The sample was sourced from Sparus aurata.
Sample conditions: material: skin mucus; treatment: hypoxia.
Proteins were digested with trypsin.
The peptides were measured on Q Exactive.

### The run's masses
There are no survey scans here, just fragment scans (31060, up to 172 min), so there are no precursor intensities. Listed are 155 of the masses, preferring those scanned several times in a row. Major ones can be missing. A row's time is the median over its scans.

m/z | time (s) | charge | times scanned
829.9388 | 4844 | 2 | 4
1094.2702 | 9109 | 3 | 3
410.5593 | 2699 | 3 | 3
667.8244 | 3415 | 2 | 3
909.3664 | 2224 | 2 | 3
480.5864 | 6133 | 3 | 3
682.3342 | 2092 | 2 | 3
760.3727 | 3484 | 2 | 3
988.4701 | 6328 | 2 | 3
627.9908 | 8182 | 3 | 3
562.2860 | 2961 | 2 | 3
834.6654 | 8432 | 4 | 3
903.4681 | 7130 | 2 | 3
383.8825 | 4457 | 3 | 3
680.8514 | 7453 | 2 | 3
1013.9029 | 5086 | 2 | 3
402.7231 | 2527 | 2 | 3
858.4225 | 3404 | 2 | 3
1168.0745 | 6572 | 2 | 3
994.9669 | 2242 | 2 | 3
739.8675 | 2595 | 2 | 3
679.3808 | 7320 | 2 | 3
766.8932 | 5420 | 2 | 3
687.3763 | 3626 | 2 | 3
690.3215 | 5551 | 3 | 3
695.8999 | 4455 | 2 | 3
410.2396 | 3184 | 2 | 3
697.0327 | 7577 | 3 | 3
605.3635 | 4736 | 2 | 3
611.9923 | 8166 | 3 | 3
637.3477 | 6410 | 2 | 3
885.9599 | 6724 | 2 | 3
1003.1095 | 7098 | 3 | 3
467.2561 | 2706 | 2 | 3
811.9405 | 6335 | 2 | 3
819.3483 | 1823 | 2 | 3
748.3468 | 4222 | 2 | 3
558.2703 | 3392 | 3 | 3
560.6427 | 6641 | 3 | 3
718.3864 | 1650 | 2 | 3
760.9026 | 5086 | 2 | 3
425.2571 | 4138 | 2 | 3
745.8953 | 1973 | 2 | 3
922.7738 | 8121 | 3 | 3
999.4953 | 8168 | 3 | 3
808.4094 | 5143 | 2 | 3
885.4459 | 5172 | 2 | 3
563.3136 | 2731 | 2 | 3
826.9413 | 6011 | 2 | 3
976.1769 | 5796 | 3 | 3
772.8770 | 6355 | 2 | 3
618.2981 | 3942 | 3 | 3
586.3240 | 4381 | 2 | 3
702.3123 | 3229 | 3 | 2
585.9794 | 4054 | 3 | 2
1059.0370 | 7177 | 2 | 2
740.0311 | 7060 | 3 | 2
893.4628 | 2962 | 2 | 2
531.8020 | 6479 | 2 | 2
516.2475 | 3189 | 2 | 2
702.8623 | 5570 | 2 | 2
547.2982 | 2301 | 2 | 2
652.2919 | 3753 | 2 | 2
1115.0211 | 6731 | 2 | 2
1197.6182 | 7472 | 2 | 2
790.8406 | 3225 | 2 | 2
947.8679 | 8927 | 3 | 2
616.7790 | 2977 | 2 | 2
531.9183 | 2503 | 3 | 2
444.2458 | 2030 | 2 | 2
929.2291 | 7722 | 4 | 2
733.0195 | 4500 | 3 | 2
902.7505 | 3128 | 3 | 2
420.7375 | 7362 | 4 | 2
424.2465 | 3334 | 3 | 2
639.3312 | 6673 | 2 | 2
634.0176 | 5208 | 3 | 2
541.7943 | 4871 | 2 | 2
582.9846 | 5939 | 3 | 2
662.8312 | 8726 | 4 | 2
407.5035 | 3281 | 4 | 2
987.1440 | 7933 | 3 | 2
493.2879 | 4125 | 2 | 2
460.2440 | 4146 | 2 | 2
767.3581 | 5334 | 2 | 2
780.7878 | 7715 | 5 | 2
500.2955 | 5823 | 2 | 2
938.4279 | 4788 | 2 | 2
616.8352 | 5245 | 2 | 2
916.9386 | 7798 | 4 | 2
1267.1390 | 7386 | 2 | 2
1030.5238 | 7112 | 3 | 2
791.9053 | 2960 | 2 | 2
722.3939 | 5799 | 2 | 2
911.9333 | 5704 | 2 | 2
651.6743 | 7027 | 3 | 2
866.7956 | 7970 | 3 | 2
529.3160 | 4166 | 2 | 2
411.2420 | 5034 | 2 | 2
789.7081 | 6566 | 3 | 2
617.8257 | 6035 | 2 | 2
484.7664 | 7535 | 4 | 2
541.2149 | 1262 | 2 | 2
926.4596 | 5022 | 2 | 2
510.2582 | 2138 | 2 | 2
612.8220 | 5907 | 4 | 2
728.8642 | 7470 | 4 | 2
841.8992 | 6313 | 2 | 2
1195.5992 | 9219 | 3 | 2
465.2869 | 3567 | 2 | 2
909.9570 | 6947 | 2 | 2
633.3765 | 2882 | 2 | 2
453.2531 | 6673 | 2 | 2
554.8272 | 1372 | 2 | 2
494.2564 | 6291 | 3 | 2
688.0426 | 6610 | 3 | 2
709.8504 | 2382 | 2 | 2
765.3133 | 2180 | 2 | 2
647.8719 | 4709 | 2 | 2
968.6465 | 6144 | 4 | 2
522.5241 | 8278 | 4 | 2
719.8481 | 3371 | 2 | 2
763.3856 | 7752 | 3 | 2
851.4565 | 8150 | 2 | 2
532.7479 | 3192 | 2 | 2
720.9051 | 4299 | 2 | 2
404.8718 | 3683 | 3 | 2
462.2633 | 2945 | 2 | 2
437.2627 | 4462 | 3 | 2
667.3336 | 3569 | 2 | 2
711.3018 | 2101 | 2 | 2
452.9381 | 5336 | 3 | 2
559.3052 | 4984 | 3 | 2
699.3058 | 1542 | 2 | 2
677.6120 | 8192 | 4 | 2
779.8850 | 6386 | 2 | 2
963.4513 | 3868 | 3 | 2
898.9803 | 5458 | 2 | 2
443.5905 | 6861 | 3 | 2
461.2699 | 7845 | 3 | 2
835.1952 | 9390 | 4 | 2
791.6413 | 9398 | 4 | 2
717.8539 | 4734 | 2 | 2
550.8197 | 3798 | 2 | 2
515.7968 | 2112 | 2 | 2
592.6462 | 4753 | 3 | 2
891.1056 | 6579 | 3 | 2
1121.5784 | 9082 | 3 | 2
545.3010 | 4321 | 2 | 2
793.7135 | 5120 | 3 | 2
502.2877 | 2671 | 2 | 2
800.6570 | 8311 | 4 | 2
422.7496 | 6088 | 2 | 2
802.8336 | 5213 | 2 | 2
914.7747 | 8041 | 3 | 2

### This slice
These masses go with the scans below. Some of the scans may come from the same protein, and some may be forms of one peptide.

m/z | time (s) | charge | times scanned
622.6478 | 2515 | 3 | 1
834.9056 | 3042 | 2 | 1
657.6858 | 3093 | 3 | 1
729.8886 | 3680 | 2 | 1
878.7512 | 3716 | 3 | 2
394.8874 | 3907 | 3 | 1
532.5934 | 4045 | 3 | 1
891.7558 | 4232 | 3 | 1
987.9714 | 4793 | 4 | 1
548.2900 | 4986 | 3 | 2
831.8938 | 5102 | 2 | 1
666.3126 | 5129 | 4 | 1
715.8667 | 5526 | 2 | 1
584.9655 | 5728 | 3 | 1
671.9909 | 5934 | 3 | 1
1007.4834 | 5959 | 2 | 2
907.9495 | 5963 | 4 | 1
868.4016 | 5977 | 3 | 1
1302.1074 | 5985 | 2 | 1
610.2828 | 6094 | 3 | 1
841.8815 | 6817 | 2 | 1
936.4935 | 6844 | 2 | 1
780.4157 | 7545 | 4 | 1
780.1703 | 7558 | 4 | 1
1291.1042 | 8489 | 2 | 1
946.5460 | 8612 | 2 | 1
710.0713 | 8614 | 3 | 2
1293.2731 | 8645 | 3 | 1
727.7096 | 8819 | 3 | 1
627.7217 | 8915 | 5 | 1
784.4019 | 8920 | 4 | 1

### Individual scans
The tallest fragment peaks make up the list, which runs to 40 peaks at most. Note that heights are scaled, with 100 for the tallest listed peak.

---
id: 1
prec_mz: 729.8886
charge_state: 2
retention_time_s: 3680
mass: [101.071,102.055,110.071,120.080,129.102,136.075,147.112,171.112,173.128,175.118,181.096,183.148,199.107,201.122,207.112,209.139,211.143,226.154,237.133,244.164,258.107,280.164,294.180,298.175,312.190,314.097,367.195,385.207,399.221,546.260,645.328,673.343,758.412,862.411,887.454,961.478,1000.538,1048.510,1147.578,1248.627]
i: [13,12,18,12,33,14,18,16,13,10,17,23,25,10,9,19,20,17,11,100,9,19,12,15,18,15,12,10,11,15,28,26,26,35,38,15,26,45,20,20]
Interpreted peaks: 147.11 (y1); 244.16 (y2); 862.41 (y8); 961.48 (y9); 1048.51 (y10); 1147.58 (y11); 1248.63 (y12); 673.34 (y13^2+); 211.14 (b2); 312.19 (b3); 129.10 (y1-18); 226.15 (y2-18); 294.18 (b3-18); 183.15 (a2); 171.11 (int(PT-28)); 173.13 (int(TV-28)); 181.10 (int(PT-18)); 199.11 (int(PT)); 201.12 (int(TV)); 280.16 (int(PTV-18)); 298.18 (int(PTV)); 385.21 (int(PTVS)); 102.06 (Imm-E)
First choice: IPTVSVSSEESVPK
Certainty: 0.99
Also possible: none
Protein: Family with sequence similarity 83 member Hb (fam83hb, A0A671UF93)

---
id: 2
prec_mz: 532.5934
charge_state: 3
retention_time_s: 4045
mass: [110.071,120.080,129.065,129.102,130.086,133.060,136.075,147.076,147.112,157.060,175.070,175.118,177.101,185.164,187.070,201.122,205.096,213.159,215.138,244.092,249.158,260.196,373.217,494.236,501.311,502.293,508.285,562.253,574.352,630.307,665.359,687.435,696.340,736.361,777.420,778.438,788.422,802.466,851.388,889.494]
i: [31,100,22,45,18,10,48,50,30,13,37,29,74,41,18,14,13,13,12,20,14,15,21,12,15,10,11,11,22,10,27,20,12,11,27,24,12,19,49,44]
Interpreted peaks: 175.12 (y1); 373.22 (y3); 501.31 (y4); 777.42 (y6); 696.34 (y11^2+); 205.10 (b2); 630.31 (y10-17^2+); 177.10 (a2); 120.08 (Imm-F)
First choice: GFDQEEIFEKPTR
Certainty: 0.90
Also possible: none
Protein: DNA-directed RNA polymerase subunit beta (POLR2B, A0A671TX94)

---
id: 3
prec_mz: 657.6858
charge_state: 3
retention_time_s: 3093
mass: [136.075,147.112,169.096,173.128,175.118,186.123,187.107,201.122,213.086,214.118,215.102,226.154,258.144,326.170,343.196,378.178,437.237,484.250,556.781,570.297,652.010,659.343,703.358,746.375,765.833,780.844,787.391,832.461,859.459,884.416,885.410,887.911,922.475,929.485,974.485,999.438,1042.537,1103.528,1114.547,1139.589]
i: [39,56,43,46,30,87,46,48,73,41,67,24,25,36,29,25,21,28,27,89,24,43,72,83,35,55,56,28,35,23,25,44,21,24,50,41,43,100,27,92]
Interpreted peaks: 147.11 (y1); 703.36 (y6); 1042.54 (y9); 1139.59 (y10); 570.30 (y10^2+); 226.15 (b2); 258.14 (y2-17); 437.24 (b4-17); 652.01 (precursor-17^3+); 326.17 (int(PDL)); 136.08 (Imm-Y)
First choice: KPDLSYKPPLEPETTQK
Certainty: 0.90
Also possible: none
Protein: Family with sequence similarity 83 member Hb (fam83hb, A0A671UF93)

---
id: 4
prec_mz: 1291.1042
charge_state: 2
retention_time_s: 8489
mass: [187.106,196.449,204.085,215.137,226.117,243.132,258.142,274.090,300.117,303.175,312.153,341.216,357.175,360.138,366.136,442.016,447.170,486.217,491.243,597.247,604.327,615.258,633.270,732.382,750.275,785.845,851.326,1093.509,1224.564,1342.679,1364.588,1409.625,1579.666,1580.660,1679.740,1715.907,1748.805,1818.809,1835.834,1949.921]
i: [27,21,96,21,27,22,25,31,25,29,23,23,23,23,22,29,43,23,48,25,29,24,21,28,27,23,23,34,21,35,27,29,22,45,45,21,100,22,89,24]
Interpreted peaks: 491.24 (y4); 604.33 (y5); 732.38 (y6); 1093.51 (y9); 1409.63 (y12); 1748.81 (y15); 1835.83 (y16); 187.11 (b2); 633.27 (b6); 258.14 (y2-18); 1818.81 (y16-17); 357.18 (b4-18); 486.22 (b5-18); 615.26 (b6-18); 215.14 (int(LT)); 243.13 (int(EI)); 360.14 (int(TEE)); 447.17 (int(STEE))
First choice: SVSTEEISPLENAMETMQLTNEK
Certainty: 0.90
Also possible: none
Protein: Dedicator of cytokinesis 1 (DOCK1, A0A671YNW3)

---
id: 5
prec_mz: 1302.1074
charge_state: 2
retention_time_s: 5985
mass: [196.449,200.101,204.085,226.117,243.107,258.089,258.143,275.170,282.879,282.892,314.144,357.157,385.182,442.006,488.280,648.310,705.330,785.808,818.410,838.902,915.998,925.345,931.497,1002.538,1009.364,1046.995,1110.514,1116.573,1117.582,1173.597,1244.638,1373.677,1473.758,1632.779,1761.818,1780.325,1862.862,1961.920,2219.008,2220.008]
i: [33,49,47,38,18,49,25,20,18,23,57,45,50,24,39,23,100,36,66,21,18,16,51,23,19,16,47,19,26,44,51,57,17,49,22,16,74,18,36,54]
Interpreted peaks: 275.17 (y2); 488.28 (y4); 648.31 (y5); 705.33 (y6); 818.41 (y7); 931.50 (y8); 1002.54 (y9); 1116.57 (y10); 1173.60 (y11); 1244.64 (y12); 1373.68 (y13); 1632.78 (y15); 1761.82 (y16); 1862.86 (y17); 1961.92 (y18); 2219.01 (y20); 200.10 (b2); 314.14 (b3); 385.18 (b4); 258.14 (y2-17); 243.11 (int(QN)); 258.09 (int(PC[Carbamidomethyl])); 357.16 (int(PC[Carbamidomethyl]V)); 2220.01 (y20 isotope)
First choice: AQNAPC[Carbamidomethyl]VTEC[Carbamidomethyl]VEAGNALLGC[Carbamidomethyl]NVQK
Certainty: 0.99
Also possible: none
Protein: a variant or close relative of von Willebrand factor A domain-containing protein 5A-like (LOC115566878, A0A671W736)

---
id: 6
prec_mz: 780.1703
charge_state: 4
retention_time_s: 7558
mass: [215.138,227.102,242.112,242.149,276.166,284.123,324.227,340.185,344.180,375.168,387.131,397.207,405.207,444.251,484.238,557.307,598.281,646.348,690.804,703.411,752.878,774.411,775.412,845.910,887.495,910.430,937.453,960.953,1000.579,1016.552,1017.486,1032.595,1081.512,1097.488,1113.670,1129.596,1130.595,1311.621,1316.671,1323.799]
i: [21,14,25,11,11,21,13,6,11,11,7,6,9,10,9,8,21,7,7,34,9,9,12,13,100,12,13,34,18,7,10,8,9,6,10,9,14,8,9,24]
Interpreted peaks: 703.41 (y6); 887.50 (y8); 444.25 (y8^2+); 1000.58 (y9); 1113.67 (y10); 1323.80 (y12); 215.14 (b2); 375.17 (b3); 1311.62 (b12); 937.45 (b18-18^2+); 227.10 (int(PE)); 284.12 (int(PAD)); 324.23 (int(PIL)); 340.19 (int(PEL)); 387.13 (int(C[Carbamidomethyl]PE)); 397.21 (int(PADL)); 484.24 (int(PADLS)); 557.31 (int(PPAYK)); 598.28 (int(PKDDAA))
First choice: TLC[Carbamidomethyl]PELPKDDAAPADLSPILLPSPPAYKK
Certainty: 0.90
Also possible: none
Protein: Transketolase (TKTL2, A0A671UQV0)

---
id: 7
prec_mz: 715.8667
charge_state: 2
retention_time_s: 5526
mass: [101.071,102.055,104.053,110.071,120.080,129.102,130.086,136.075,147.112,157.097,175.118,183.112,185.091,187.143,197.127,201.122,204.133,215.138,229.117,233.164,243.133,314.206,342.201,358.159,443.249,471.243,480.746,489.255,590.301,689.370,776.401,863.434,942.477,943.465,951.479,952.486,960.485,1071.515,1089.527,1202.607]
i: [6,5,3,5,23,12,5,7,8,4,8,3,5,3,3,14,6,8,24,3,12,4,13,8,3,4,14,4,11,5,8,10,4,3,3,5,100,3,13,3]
Interpreted peaks: 175.12 (y1); 489.26 (y3); 590.30 (y4); 689.37 (y5); 776.40 (y6); 863.43 (y7); 960.49 (y8); 480.75 (y8^2+); 1089.53 (y9); 1202.61 (y10); 229.12 (b2); 342.20 (b3); 471.24 (b4); 942.48 (b9); 943.47 (y8-17); 1071.52 (y9-18); 201.12 (a2); 314.21 (a3); 443.25 (a4); 157.10 (int(PS-28)); 185.09 (int(PS)); 215.14 (int(IE-28)); 243.13 (int(IE)); 358.16 (int(DIE)); 101.07 (Imm-Q); 102.06 (Imm-E)
First choice: LDIEPSSVTWQR
Certainty: 0.99
Also possible: none
Protein: C-1-tetrahydrofolate synthase, cytoplasmic (MTHFD1, A0A671XDP8)

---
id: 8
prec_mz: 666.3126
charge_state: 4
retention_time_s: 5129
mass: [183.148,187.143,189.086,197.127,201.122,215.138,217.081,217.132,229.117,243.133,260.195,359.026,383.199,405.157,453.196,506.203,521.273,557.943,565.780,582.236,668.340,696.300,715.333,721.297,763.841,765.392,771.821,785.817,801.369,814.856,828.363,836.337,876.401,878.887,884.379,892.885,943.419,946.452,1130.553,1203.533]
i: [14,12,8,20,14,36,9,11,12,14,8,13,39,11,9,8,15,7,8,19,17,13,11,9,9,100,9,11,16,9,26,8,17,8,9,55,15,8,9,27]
Interpreted peaks: 260.20 (y2); 521.27 (y4); 668.34 (y5); 765.39 (y6); 383.20 (y6^2+); 215.14 (b2); 1203.53 (b10); 763.84 (b13^2+); 828.36 (b14^2+); 892.89 (b15^2+); 197.13 (b2-18); 884.38 (b15-17^2+); 187.14 (a2); 189.09 (int(ES-28)); 217.08 (int(ES)); 243.13 (int(EI)); 405.16 (int(PFC[Carbamidomethyl])); 453.20 (int(PPEE)); 506.20 (int(PFC[Carbamidomethyl]T)); 582.24 (int(PPEEE))
First choice: LTESYNSHRDPPEEEIPFC[Carbamidomethyl]TLK
Certainty: 0.90
Also possible: none
Protein: Ubiquitin-like modifier-activating enzyme 6 (UBA6, A0A671UDF8)

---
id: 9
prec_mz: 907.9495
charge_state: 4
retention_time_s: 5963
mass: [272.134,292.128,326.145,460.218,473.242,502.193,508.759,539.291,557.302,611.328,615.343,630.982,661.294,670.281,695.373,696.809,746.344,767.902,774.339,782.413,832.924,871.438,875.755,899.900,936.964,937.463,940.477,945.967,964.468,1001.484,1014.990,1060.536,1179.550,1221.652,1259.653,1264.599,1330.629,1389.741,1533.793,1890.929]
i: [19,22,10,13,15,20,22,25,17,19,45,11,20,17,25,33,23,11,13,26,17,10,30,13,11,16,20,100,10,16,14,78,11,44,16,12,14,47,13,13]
Interpreted peaks: 615.34 (y6); 940.48 (y9); 1221.65 (y12); 611.33 (y12^2+); 1389.74 (y14); 695.37 (y14^2+); 1533.79 (y16); 832.92 (y17^2+); 1890.93 (y19); 945.97 (y19^2+); 630.98 (y19^3+); 272.13 (b2); 557.30 (b5); 782.41 (b7); 473.24 (b8^2+); 508.76 (b9^2+); 936.96 (y19-18^2+); 937.46 (y19-17^2+); 1001.48 (y20-17^2+); 326.15 (b3-17); 539.29 (b5-18); 1330.63 (b13-18); 292.13 (int(QY)); 460.22 (int(PQYA)); 502.19 (int(PEMGS))
First choice: NR[Deamidated]ATLPQYASSASVYQPEMGSPAPAITSHPGVTNK
Certainty: 0.75
Also possible: N[Deamidated]RATLPQYASSASVYQPEMGSPAPAITSHPGVTNK 0.15
The site of the modification is ambiguous.
Protein: Oxysterol-binding protein (LOC115575913, A0A671TYZ2)

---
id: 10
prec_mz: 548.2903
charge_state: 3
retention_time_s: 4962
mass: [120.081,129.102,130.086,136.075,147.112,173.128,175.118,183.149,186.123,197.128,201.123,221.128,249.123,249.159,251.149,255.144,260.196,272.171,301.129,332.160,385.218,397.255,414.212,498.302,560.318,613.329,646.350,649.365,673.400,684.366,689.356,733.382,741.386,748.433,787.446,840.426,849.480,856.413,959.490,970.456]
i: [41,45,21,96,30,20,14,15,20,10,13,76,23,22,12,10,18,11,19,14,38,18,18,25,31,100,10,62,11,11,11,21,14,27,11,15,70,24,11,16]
Interpreted peaks: 147.11 (y1); 260.20 (y2); 397.26 (y3); 560.32 (y4); 673.40 (y5); 787.45 (y6); 959.49 (y8); 385.22 (b3); 498.30 (b4); 613.33 (b5); 684.37 (b6); 741.39 (b7); 856.41 (b8); 970.46 (b9); 129.10 (y1-18); 130.09 (y1-17); 251.15 (int(HL)); 301.13 (int(YH)); 414.21 (int(LYH)); 136.08 (Imm-Y)
First choice: RIDLDAGDNLYHLK
Certainty: 0.99
Also possible: none
Protein: Oxysterol-binding protein (LOC115575913, A0A671TYZ2)

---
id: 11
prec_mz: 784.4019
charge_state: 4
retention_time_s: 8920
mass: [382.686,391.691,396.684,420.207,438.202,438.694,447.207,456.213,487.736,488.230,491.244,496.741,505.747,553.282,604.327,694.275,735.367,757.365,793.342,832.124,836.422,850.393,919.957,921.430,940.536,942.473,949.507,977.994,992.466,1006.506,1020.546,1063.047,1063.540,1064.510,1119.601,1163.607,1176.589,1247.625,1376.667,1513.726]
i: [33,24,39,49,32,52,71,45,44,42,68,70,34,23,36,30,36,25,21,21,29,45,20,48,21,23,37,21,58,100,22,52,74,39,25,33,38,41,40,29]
Interpreted peaks: 420.21 (y4); 491.24 (y5); 604.33 (y6); 735.37 (y7); 850.39 (y8); 921.43 (y9); 992.47 (y10); 496.74 (y10^2+); 1176.59 (y12); 1247.63 (y13); 1376.67 (y14); 1513.73 (y15); 757.37 (y15^2+); 942.47 (y19^2+); 977.99 (y20^2+); 1006.51 (y21^2+); 1063.05 (y22^2+); 456.21 (b8^2+); 505.75 (b9^2+); 487.74 (y10-18^2+); 694.28 (b6-17); 793.34 (b7-17); 396.68 (b7-18^2+); 447.21 (b8-18^2+); 553.28 (b10-18^2+); 1063.54 (b21-17^2+)
First choice: QSDKDHVTVIGAGVTLHEALAAADMLASEGK
Certainty: 0.99
Also possible: none
Protein: Transketolase (TKTL2, A0A671UQV0)

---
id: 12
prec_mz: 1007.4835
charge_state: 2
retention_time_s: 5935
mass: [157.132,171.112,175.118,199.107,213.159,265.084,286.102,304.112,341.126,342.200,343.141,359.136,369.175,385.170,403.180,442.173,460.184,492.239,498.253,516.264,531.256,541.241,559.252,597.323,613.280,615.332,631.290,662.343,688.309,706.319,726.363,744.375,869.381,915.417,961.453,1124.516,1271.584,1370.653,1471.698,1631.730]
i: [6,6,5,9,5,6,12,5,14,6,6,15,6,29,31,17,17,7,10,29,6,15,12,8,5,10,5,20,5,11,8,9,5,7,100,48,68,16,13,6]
Interpreted peaks: 175.12 (y1); 492.24 (y4); 662.34 (y6); 961.45 (y9); 1124.52 (y10); 1271.58 (y11); 1370.65 (y12); 1471.70 (y13); 1631.73 (y14); 915.42 (y16^2+); 157.13 (a2); 171.11 (int(AV)); 199.11 (int(PT)); 341.13 (int(PTC[Carbamidomethyl]-18)); 359.14 (int(PTC[Carbamidomethyl])); 460.18 (int(PTC[Carbamidomethyl]T)); 559.25 (int(PTC[Carbamidomethyl]TV)); 706.32 (int(PTC[Carbamidomethyl]TVF))
First choice: AIPTC[Carbamidomethyl]TVFYPSDAVSTER
Certainty: 0.99
Also possible: none
Protein: Transketolase (TKTL2, A0A671UQV0)

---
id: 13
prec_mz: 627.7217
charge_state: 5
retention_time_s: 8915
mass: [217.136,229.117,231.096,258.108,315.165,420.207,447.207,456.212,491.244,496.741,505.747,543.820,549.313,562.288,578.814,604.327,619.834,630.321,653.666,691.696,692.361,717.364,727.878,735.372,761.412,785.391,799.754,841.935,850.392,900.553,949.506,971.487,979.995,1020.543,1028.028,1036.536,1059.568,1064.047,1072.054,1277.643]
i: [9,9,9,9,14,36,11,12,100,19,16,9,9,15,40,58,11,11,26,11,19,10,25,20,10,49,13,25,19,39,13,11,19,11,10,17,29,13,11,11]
Same neutral mass as scan 11, at another charge and at about the same time. Shared peaks include scan 11's b8^2+, b9^2+, y4, y5, y6, y7, y8 and y10^2+.
Interpreted peaks: 420.21 (y4); 491.24 (y5); 604.33 (y6); 735.37 (y7); 850.39 (y8); 496.74 (y10^2+); 456.21 (b8^2+); 505.75 (b9^2+); 562.29 (b10^2+); 980.00 (b19^2+); 653.67 (b19^3+); 1036.54 (b20^2+); 1072.05 (b21^2+); 315.17 (y3-18); 447.21 (b8-18^2+); 971.49 (b19-17^2+); 1028.03 (b20-17^2+); 258.11 (int(AAD))
First choice: QSDKDHVTVIGAGVTLHEALAAADMLASEGK
Certainty: 0.90
Also possible: none
Protein: Transketolase (TKTL2, A0A671UQV0)

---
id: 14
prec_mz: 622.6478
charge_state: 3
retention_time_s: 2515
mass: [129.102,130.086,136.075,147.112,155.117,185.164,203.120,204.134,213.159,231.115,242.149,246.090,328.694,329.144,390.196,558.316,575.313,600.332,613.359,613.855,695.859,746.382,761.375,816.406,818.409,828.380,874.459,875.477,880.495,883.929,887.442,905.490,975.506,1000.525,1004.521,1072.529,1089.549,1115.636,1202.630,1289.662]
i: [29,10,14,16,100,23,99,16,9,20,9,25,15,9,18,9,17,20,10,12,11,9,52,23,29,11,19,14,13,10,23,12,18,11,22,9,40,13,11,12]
Interpreted peaks: 147.11 (y1); 204.13 (y2); 390.20 (y4); 575.31 (y6); 761.38 (y8); 874.46 (y9); 975.51 (y10); 1089.55 (y11); 1202.63 (y12); 1289.66 (y13); 695.86 (y14^2+); 746.38 (y15^2+); 818.41 (y17^2+); 883.93 (y18^2+); 231.12 (b2); 129.10 (y1-18); 130.09 (y1-17); 1072.53 (y11-17); 203.12 (a2)
First choice: VMGSTTSINTLGEGKGEGK
Certainty: 0.99
Also possible: none
Protein: Family with sequence similarity 83 member Hb (fam83hb, A0A671UF93)

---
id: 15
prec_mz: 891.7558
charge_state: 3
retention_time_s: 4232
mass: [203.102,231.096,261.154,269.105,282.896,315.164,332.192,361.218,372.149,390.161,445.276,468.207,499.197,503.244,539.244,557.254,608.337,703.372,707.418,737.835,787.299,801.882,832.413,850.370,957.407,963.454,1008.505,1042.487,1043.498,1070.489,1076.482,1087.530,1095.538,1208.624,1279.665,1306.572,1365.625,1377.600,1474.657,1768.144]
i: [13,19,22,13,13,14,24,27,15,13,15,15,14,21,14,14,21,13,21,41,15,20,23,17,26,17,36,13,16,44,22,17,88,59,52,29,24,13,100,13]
Interpreted peaks: 361.22 (y3); 703.37 (y6); 832.41 (y7); 1076.48 (y9); 1306.57 (y11); 1377.60 (y12); 1474.66 (y13); 737.84 (y13^2+); 801.88 (y14^2+); 1087.53 (y20^2+); 231.10 (b2); 499.20 (b4); 787.30 (b7); 957.41 (b9); 1070.49 (b10); 203.10 (a2); 269.11 (int(MH)); 315.16 (int(SNL))
First choice: TEMHSSNLGLKPATEEDENLDSVR via the M+1 peak
Certainty: 0.99
Also possible: none
Protein: Family with sequence similarity 83 member Hb (fam83hb, A0A671UF93)

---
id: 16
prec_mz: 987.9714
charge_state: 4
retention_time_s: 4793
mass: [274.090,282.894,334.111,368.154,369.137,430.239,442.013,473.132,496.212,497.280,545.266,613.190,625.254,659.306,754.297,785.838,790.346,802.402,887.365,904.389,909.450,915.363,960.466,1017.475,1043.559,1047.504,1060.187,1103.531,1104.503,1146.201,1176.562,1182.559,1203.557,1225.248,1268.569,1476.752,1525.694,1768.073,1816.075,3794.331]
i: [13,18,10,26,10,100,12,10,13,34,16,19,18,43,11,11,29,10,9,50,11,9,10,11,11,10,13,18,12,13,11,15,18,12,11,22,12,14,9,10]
Interpreted peaks: 430.24 (y4); 545.27 (y5); 659.31 (y6); 790.35 (y7); 904.39 (y8); 1017.48 (y9); 1104.50 (y10); 1203.56 (y22^2+); 887.37 (y8-17); 368.15 (b3-18); 369.14 (b3-17); 496.21 (b4-18); 625.25 (b5-18); 754.30 (b6-18); 1525.69 (b13-17)
First choice: EQQQEEEITAKVEPQNTIKDETTSSSLNMNDPASR via the M+1 peak
Certainty: 0.60
Also possible: none
Protein: Family with sequence similarity 83 member Hb (fam83hb, A0A671UF93), if the peptide is right

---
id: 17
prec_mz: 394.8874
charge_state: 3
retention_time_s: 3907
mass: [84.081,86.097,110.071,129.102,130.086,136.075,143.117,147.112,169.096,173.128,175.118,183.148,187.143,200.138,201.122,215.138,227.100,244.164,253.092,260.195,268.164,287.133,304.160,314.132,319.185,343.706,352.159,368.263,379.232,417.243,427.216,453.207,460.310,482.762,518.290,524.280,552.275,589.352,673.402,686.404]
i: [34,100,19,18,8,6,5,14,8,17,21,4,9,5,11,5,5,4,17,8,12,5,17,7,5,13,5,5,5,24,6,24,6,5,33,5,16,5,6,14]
Interpreted peaks: 175.12 (y1); 304.16 (y2); 417.24 (y3); 518.29 (y4); 201.12 (b2); 453.21 (b4); 552.28 (b5); 287.13 (y2-17); 482.76 (y8-18^2+); 173.13 (a2); 524.28 (a5); 187.14 (int(LT-28)); 215.14 (int(LT)); 253.09 (int(HD)); 352.16 (int(HDV)); 86.10 (Imm-L/I); 110.07 (Imm-H)
First choice: SIHDVLTLER
Certainty: 0.99
Also possible: none
Protein: Oxysterol-binding protein (LOC115575913, A0A671TYZ2)

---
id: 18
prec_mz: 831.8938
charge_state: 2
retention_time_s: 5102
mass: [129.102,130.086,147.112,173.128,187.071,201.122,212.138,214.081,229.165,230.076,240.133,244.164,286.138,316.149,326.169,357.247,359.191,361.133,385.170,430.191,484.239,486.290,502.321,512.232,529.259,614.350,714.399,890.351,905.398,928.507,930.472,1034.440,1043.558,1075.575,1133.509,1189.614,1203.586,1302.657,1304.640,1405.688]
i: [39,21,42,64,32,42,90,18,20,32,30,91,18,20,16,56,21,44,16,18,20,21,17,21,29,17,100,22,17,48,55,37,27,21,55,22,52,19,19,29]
Interpreted peaks: 147.11 (y1); 502.32 (y4); 714.40 (y6); 930.47 (y8); 1043.56 (y9); 1203.59 (y10); 1302.66 (y11); 361.13 (b4); 129.10 (y1-18); 130.09 (y1-17); 214.08 (b3-18); 286.14 (int(GEV)); 326.17 (int(PDL))
First choice: SSGEVC[Carbamidomethyl]ITDPDLIEK
Certainty: 0.90
Also possible: none
Protein: Ubiquitin-like modifier-activating enzyme 6 (UBA6, A0A671UDF8)

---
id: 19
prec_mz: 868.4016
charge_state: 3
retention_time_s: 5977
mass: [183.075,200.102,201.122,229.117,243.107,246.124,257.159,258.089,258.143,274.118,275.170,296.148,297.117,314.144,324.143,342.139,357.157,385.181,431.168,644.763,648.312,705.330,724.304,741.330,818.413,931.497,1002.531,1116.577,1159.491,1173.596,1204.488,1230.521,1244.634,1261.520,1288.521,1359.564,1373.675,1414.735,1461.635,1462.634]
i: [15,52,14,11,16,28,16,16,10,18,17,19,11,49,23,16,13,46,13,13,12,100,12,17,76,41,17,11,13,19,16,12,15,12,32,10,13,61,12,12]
The same neutral mass as scan 5, at another charge and at about the same time. Recurring here: that scan's y6, y7, y8, y9, y10, y11, y12 and y13.
Interpreted peaks: 275.17 (y2); 648.31 (y5); 705.33 (y6); 818.41 (y7); 931.50 (y8); 1002.53 (y9); 1116.58 (y10); 1173.60 (y11); 1244.63 (y12); 1373.68 (y13); 200.10 (b2); 314.14 (b3); 385.18 (b4); 741.33 (b7); 1230.52 (b11); 1359.56 (b12); 257.16 (y2-18); 258.14 (y2-17); 183.08 (b2-17); 297.12 (b3-17); 724.30 (b7-17); 201.12 (int(VT)); 229.12 (int(VE)); 243.11 (int(QN)); 258.09 (int(PC[Carbamidomethyl])); 357.16 (int(PC[Carbamidomethyl]V)); 431.17 (int(GC[Carbamidomethyl]NV))
First choice: AQNAPC[Carbamidomethyl]VTEC[Carbamidomethyl]VEAGNALLGC[Carbamidomethyl]NVQK
Certainty: 0.99
Also possible: none
Protein: a variant or close relative of von Willebrand factor A domain-containing protein 5A-like (LOC115566878, A0A671W736)

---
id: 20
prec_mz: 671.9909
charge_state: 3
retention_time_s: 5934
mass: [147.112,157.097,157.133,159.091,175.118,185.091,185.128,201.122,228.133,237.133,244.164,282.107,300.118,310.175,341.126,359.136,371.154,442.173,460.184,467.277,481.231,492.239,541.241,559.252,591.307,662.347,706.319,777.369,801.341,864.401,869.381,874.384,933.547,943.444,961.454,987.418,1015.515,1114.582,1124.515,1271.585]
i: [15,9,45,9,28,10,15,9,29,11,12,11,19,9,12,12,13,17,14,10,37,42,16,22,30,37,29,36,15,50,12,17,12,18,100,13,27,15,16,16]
The same neutral mass as scan 12, in a different charge state and at about the same time. Recurring here: scan 12's y1, y4, y6, y9, y10 and y11.
Interpreted peaks: 175.12 (y1); 492.24 (y4); 591.31 (y5); 662.35 (y6); 777.37 (y7); 864.40 (y8); 961.45 (y9); 481.23 (y9^2+); 1124.52 (y10); 1271.59 (y11); 185.13 (b2); 943.44 (y9-18); 157.13 (a2); 157.10 (int(PS-28)); 185.09 (int(PS)); 201.12 (int(TV)); 282.11 (int(PSD-18)); 300.12 (int(PSD)); 341.13 (int(PTC[Carbamidomethyl]-18)); 359.14 (int(PTC[Carbamidomethyl])); 371.15 (int(PSDA)); 460.18 (int(PTC[Carbamidomethyl]T)); 559.25 (int(PTC[Carbamidomethyl]TV)); 706.32 (int(PTC[Carbamidomethyl]TVF))
First choice: AIPTC[Carbamidomethyl]TVFYPSDAVSTER
Certainty: 0.99
Also possible: none
Protein: Transketolase (TKTL2, A0A671UQV0)

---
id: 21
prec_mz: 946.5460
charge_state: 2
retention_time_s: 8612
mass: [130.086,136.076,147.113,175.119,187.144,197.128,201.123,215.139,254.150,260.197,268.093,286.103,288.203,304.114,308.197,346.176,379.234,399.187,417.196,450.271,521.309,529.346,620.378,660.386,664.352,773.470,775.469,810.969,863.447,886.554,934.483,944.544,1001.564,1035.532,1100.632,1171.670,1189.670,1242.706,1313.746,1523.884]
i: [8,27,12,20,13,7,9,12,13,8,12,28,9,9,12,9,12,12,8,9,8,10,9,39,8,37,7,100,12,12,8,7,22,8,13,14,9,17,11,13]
Interpreted peaks: 147.11 (y1); 260.20 (y2); 944.54 (y9); 1001.56 (y10); 1100.63 (y11); 1171.67 (y12); 1242.71 (y13); 1313.75 (y14); 1523.88 (y16); 810.97 (y17^2+); 130.09 (y1-17); 254.15 (b3-18); 187.14 (int(TL-28)); 197.13 (int(TL-18)); 215.14 (int(TL)); 308.20 (int(LPP)); 379.23 (int(PPLA)); 450.27 (int(PPLAA)); 521.31 (int(PPLAAA))
First choice: GTLPPLAAAVGGLASQEVLK
Certainty: 0.99
Also possible: none
Protein: Ubiquitin-like modifier-activating enzyme 6 (UBA6, A0A671UDF8)

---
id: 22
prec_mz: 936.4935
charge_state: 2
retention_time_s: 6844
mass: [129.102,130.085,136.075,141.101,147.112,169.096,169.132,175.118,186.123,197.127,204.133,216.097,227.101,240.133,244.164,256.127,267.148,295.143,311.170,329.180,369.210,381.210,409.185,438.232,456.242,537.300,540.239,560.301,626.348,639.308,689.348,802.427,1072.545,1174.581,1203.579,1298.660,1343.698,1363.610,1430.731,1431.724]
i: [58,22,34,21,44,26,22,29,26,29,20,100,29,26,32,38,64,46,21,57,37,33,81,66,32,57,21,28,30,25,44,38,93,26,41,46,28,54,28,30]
Interpreted peaks: 147.11 (y1); 1072.55 (y9); 1343.70 (y12); 1430.73 (y13); 216.10 (b2); 329.18 (b3); 129.10 (y1-18); 130.09 (y1-17); 311.17 (b3-18); 369.21 (int(GTLP)); 1431.72 (y13 isotope)
First choice: SQILSGTLPQDELTELK
Certainty: 0.90
Also possible: none
Protein: Dedicator of cytokinesis 1 (DOCK1, A0A671YNW3)
Probably co-isolated: FFNVC[Carbamidomethyl]GSQELEQDLGK [z=2] - 204.13 (y2); 295.14 (b2); 409.19 (b3); 560.30 (y5); 689.35 (y6); 802.43 (y7); 1203.58 (y11); 1363.61 (y12)

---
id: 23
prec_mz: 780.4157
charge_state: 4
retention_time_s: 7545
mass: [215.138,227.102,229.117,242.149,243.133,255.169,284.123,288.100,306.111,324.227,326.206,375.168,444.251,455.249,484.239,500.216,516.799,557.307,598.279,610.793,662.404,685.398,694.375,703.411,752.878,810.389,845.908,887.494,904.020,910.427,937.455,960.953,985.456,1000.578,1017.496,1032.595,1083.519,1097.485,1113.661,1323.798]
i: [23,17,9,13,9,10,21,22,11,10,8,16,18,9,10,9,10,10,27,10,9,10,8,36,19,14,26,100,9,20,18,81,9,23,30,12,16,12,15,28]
Interpreted peaks: 703.41 (y6); 887.49 (y8); 444.25 (y8^2+); 1000.58 (y9); 1113.66 (y10); 1323.80 (y12); 662.40 (y12^2+); 904.02 (y17^2+); 215.14 (b2); 375.17 (b3); 937.46 (b18-18^2+); 227.10 (int(PE)); 229.12 (int(DL)); 243.13 (int(EL)); 284.12 (int(PAD)); 324.23 (int(PIL)); 484.24 (int(PADLS)); 500.22 (int(LC[Carbamidomethyl]PE)); 557.31 (int(PPAYK)); 598.28 (int(PKDDAA))
First choice: TLC[Carbamidomethyl]PELPKDDAAPADLSPILLPSPPAYKK via the M+1 peak
Certainty: 0.90
Also possible: none
Protein: Transketolase (TKTL2, A0A671UQV0)

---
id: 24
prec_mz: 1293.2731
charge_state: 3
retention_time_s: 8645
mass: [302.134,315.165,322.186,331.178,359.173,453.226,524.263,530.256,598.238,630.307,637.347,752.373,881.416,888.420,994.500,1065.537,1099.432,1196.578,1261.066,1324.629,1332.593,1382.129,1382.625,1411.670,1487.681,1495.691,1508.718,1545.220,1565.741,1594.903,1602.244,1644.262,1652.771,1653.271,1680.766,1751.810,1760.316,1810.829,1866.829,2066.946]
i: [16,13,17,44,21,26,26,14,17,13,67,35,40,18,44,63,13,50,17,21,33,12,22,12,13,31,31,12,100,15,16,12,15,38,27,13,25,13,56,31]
Interpreted peaks: 322.19 (y2); 453.23 (y3); 524.26 (y4); 637.35 (y5); 752.37 (y6); 881.42 (y7); 994.50 (y8); 1065.54 (y9); 1196.58 (y10); 1324.63 (y11); 1411.67 (y12); 1508.72 (y13); 1565.74 (y14); 1680.77 (y15); 1866.83 (y17); 2066.95 (y19); 1332.59 (y25^2+); 1382.13 (y26^2+); 1495.69 (y28^2+); 1545.22 (y29^2+); 1602.24 (y30^2+); 1652.77 (y31^2+); 1760.32 (y33^2+); 359.17 (b4); 888.42 (b9); 1644.26 (y31-17^2+); 1751.81 (y33-17^2+); 331.18 (a4); 315.17 (int(VSQ)); 1382.63 (y26^2+ isotope); 1653.27 (y31^2+ isotope)
First choice: MGAVSQTNVNLVGSHC[Carbamidomethyl]GVSIGEDGPSQMALEDLAMFR
Certainty: 0.99
Also possible: none
Protein: Transketolase (TKTL2, A0A671UQV0)

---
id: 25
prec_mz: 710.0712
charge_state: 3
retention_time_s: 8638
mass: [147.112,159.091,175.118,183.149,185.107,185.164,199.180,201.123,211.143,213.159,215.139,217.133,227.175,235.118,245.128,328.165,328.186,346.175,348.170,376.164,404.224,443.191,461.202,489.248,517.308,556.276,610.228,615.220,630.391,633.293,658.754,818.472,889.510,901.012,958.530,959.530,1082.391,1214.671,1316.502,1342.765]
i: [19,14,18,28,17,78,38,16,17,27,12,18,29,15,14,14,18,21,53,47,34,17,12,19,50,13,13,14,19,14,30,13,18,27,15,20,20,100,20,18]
Interpreted peaks: 175.12 (y1); 404.22 (y4); 517.31 (y5); 630.39 (y6); 818.47 (y8); 889.51 (y9); 1214.67 (y12); 1342.77 (y13); 901.01 (y17^2+); 958.53 (y18^2+); 213.16 (b2); 328.19 (b3); 185.16 (a2); 183.15 (int(PL-28)); 199.18 (int(IL-28)); 211.14 (int(PL)); 215.14 (int(TI)); 217.13 (int(PF-28)); 227.18 (int(IL)); 245.13 (int(PF)); 328.17 (int(PFT-18)); 346.18 (int(PFT)); 461.20 (int(DPFT))
First choice: VIDPFTIKPLDASTILASAR
Certainty: 0.99
Also possible: none
Protein: Transketolase (TKTL2, A0A671UQV0)

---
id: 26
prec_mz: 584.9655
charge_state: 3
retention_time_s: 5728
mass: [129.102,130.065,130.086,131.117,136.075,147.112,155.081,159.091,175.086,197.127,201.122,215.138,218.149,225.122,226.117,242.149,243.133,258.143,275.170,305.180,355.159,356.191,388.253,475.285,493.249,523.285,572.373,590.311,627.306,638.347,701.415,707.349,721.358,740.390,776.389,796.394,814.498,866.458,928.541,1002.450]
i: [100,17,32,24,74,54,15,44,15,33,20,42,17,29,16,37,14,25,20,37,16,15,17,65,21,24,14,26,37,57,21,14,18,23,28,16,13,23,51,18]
Interpreted peaks: 147.11 (y1); 218.15 (y2); 305.18 (y3); 475.29 (y5); 638.35 (y6); 866.46 (y8); 627.31 (b6); 740.39 (b7); 1002.45 (b9); 129.10 (y1-18); 130.09 (y1-17); 201.12 (y2-17); 796.39 (y14-17^2+); 215.14 (int(EL-28)); 225.12 (int(EL-18)); 226.12 (int(PQ)); 243.13 (int(EL)); 258.14 (int(GIS)); 355.16 (int(PQE)); 136.08 (Imm-Y)
First choice: SGKPQELM[Oxidation]DLYGISAK
Certainty: 0.99
Also possible: none
Protein: Transketolase (TKTL2, A0A671UQV0)

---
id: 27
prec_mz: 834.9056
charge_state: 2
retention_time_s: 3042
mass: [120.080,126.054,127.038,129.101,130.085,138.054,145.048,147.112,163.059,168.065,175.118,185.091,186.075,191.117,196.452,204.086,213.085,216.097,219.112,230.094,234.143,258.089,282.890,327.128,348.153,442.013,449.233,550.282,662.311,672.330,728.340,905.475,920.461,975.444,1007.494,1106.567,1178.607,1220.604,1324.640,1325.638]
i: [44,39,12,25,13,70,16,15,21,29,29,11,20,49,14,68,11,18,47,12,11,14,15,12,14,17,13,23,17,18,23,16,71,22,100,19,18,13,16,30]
Interpreted peaks: 147.11 (y1); 234.14 (y2); 449.23 (y4); 550.28 (y5); 920.46 (y9); 1007.49 (y10); 1106.57 (y11); 1220.60 (y12); 219.11 (b2); 348.15 (b3); 662.31 (b6); 129.10 (y1-18); 130.09 (y1-17); 191.12 (a2); 185.09 (int(SP)); 216.10 (int(TN)); 120.08 (Imm-F)
First choice: AFETNVSPSSVTTNSK
Certainty: 0.99
Also possible: none
Protein: Zgc:171452 (A0A671YRD9)

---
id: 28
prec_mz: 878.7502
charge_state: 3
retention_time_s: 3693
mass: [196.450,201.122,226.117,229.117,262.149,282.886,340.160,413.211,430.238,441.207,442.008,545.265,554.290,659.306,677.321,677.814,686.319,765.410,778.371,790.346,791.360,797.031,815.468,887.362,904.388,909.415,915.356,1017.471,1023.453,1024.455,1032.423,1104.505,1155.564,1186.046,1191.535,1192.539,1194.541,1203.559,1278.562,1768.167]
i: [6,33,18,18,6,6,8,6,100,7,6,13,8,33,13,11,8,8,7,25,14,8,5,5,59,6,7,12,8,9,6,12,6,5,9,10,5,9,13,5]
Interpreted peaks: 262.15 (y2); 430.24 (y4); 545.27 (y5); 659.31 (y6); 790.35 (y7); 904.39 (y8); 1017.47 (y9); 1104.51 (y10); 1191.54 (y11); 1278.56 (y12); 1203.56 (y22^2+); 229.12 (b2); 413.21 (y4-17); 887.36 (y8-17); 1194.54 (y22-18^2+); 201.12 (a2); 226.12 (int(PQ)); 340.16 (int(PQN)); 441.21 (int(PQNT)); 554.29 (int(PQNTI)); 1192.54 (y11 isotope)
First choice: VEPQNTIKDETTSSSLNMNDPASR
Certainty: 0.90
Also possible: none
Protein: Family with sequence similarity 83 member Hb (fam83hb, A0A671UF93)

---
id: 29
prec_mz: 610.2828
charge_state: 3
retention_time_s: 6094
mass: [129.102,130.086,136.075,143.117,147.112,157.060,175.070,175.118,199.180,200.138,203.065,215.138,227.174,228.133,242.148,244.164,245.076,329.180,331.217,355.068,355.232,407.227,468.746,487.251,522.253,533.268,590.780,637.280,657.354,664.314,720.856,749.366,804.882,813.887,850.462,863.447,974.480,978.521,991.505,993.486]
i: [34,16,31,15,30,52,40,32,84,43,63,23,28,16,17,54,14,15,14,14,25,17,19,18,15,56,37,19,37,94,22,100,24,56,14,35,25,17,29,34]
Interpreted peaks: 175.12 (y1); 331.22 (y2); 468.75 (y7^2+); 533.27 (y8^2+); 590.78 (y9^2+); 664.31 (y10^2+); 720.86 (y11^2+); 749.37 (y12^2+); 813.89 (y13^2+); 203.07 (b2); 804.88 (y13-18^2+); 175.07 (a2); 245.08 (int(DE))
First choice: SDEGLFDESFIEERR
Certainty: 0.99
Also possible: none
Protein: Sorting nexin 12 (SNX12, A0A671VAL4)

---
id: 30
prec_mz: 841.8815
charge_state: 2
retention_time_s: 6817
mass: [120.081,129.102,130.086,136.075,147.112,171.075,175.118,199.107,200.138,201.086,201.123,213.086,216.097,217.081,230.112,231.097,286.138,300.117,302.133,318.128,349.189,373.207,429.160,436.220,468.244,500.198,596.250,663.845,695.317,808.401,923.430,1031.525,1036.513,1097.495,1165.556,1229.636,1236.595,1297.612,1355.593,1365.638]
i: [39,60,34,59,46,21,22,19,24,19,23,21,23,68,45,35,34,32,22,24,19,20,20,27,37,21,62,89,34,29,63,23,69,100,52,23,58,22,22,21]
Interpreted peaks: 147.11 (y1); 349.19 (y3); 436.22 (y4); 596.25 (y5); 695.32 (y6); 808.40 (y7); 923.43 (y8); 1036.51 (y9); 1165.56 (y10); 1236.60 (y11); 1365.64 (y12); 217.08 (b2); 318.13 (b3); 129.10 (y1-18); 130.09 (y1-17); 200.14 (y2-18); 201.12 (y2-17); 300.12 (b3-18); 429.16 (b4-18); 500.20 (b5-18); 201.09 (int(EA)); 213.09 (int(TE-18)); 231.10 (int(TE)); 302.13 (int(TEA))
First choice: TDTEAELDLVC[Carbamidomethyl]SMAK
Certainty: 0.99
Also possible: none
Protein: C-1-tetrahydrofolate synthase, cytoplasmic (MTHFD1, A0A671XDP8)

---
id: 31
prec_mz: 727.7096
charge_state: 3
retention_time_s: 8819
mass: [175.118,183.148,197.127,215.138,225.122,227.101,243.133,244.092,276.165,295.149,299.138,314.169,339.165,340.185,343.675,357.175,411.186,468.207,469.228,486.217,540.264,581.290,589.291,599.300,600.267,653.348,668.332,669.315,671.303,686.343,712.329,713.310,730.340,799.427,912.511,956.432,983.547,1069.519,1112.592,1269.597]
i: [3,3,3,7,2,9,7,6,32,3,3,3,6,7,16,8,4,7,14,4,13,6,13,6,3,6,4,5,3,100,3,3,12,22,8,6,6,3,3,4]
Interpreted peaks: 175.12 (y1); 276.17 (y2); 589.29 (y5); 295.15 (y5^2+); 686.34 (y6); 343.68 (y6^2+); 799.43 (y7); 912.51 (y8); 983.55 (y9); 1112.59 (y10); 243.13 (b2); 357.18 (b3); 486.22 (b4); 599.30 (b5); 730.34 (b6); 956.43 (b8); 1069.52 (b9); 1269.60 (b11); 668.33 (y6-18); 669.32 (y6-17); 225.12 (b2-18); 339.17 (b3-18); 468.21 (b4-18); 581.29 (b5-18); 712.33 (b6-18); 713.31 (b6-17); 215.14 (a2); 227.10 (int(PE)); 244.09 (int(NE)); 314.17 (int(LEA)); 340.19 (int(PEL)); 411.19 (int(PPTD)); 469.23 (int(PELE)); 540.26 (int(PELEA)); 653.35 (int(PELEAI))
First choice: ELNELMPELEAILPPTDTR
Certainty: 0.99
Also possible: none
Protein: Oxysterol-binding protein (LOC115575913, A0A671TYZ2)

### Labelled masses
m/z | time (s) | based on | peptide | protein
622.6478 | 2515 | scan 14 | VMGSTTSINTLGEGKGEGK | fam83hb
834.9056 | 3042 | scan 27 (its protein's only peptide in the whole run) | AFETNVSPSSVTTNSK | Zgc:171452 (A0A671YRD9) (rests on one peptide)
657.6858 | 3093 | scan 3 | KPDLSYKPPLEPETTQK | fam83hb
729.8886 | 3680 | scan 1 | IPTVSVSSEESVPK | fam83hb
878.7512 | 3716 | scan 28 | VEPQNTIKDETTSSSLNMNDPASR | fam83hb
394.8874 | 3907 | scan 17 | SIHDVLTLER | Oxysterol-binding protein (A0A671TYZ2)
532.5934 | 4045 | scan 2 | GFDQEEIFEKPTR | POLR2B
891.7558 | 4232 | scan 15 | TEMHSSNLGLKPATEEDENLDSVR via the M+1 peak | fam83hb
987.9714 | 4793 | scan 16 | EQQQEEEITAKVEPQNTIKDETTSSSLNMNDPASR via the M+1 peak (uncertain) | fam83hb, if the peptide is right
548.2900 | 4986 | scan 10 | RIDLDAGDNLYHLK | Oxysterol-binding protein (A0A671TYZ2)
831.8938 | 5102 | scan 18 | SSGEVC[Carbamidomethyl]ITDPDLIEK | UBA6
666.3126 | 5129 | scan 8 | LTESYNSHRDPPEEEIPFC[Carbamidomethyl]TLK | UBA6
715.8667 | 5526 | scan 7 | LDIEPSSVTWQR | MTHFD1
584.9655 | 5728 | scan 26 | SGKPQELM[Oxidation]DLYGISAK | TKTL2
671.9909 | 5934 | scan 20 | AIPTC[Carbamidomethyl]TVFYPSDAVSTER | TKTL2
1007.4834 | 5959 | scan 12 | AIPTC[Carbamidomethyl]TVFYPSDAVSTER | TKTL2
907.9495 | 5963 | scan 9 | NR[Deamidated]ATLPQYASSASVYQPEMGSPAPAITSHPGVTNK (site uncertain) | Oxysterol-binding protein (A0A671TYZ2)
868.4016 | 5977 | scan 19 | AQNAPC[Carbamidomethyl]VTEC[Carbamidomethyl]VEAGNALLGC[Carbamidomethyl]NVQK | a variant or close relative of von Willebrand factor A domain-containing protein 5A-like (A0A671W736)
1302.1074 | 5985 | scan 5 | AQNAPC[Carbamidomethyl]VTEC[Carbamidomethyl]VEAGNALLGC[Carbamidomethyl]NVQK | a variant or close relative of von Willebrand factor A domain-containing protein 5A-like (A0A671W736)
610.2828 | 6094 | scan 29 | SDEGLFDESFIEERR | SNX12
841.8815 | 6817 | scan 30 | TDTEAELDLVC[Carbamidomethyl]SMAK | MTHFD1
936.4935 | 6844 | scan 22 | SQILSGTLPQDELTELK | DOCK1
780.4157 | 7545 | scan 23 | TLC[Carbamidomethyl]PELPKDDAAPADLSPILLPSPPAYKK via the M+1 peak | TKTL2
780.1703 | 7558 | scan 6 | TLC[Carbamidomethyl]PELPKDDAAPADLSPILLPSPPAYKK | TKTL2
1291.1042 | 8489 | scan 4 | SVSTEEISPLENAMETMQLTNEK | DOCK1
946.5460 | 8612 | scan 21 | GTLPPLAAAVGGLASQEVLK | UBA6
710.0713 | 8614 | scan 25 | VIDPFTIKPLDASTILASAR | TKTL2
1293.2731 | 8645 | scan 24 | MGAVSQTNVNLVGSHC[Carbamidomethyl]GVSIGEDGPSQMALEDLAMFR | TKTL2
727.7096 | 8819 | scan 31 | ELNELMPELEAILPPTDTR | Oxysterol-binding protein (A0A671TYZ2)
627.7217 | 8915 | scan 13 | QSDKDHVTVIGAGVTLHEALAAADMLASEGK | TKTL2
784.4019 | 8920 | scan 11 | QSDKDHVTVIGAGVTLHEALAAADMLASEGK | TKTL2

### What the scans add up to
- Scans 1, 3, 14, 15 and 28: 5 peptides of Family with sequence similarity 83 member Hb (fam83hb, A0A671UF93). These scans cover residues 720-743, 800-823, 854-884 and 1007-1025 of its 1202 residues. Scan 16 may belong here too.
- Scans 4 and 22: 2 peptides of Dedicator of cytokinesis 1 (DOCK1, A0A671YNW3). These scans cover residues 140-156 and 1467-1489 of its 1881 residues.
- Scans 6, 11, 12, 13, 20, 23, 24, 25 and 26: 6 peptides of Transketolase (TKTL2, A0A671UQV0). These scans cover residues 287-315, 406-460, 501-531, 535-554 and 599-614 of its 626 residues.
- Scans 7 and 30: 2 peptides of C-1-tetrahydrofolate synthase, cytoplasmic (MTHFD1, A0A671XDP8). These scans cover residues 520-531 and 762-776 of its 936 residues.
- Scans 8, 18 and 21: 3 peptides of Ubiquitin-like modifier-activating enzyme 6 (UBA6, A0A671UDF8). These scans cover residues 350-369, 454-468 and 572-593 of its 1021 residues.
- Scans 9, 10, 17 and 31: 4 peptides of Oxysterol-binding protein (LOC115575913, A0A671TYZ2). These scans cover residues 147-160, 213-247, 390-399 and 796-814 of its 896 residues.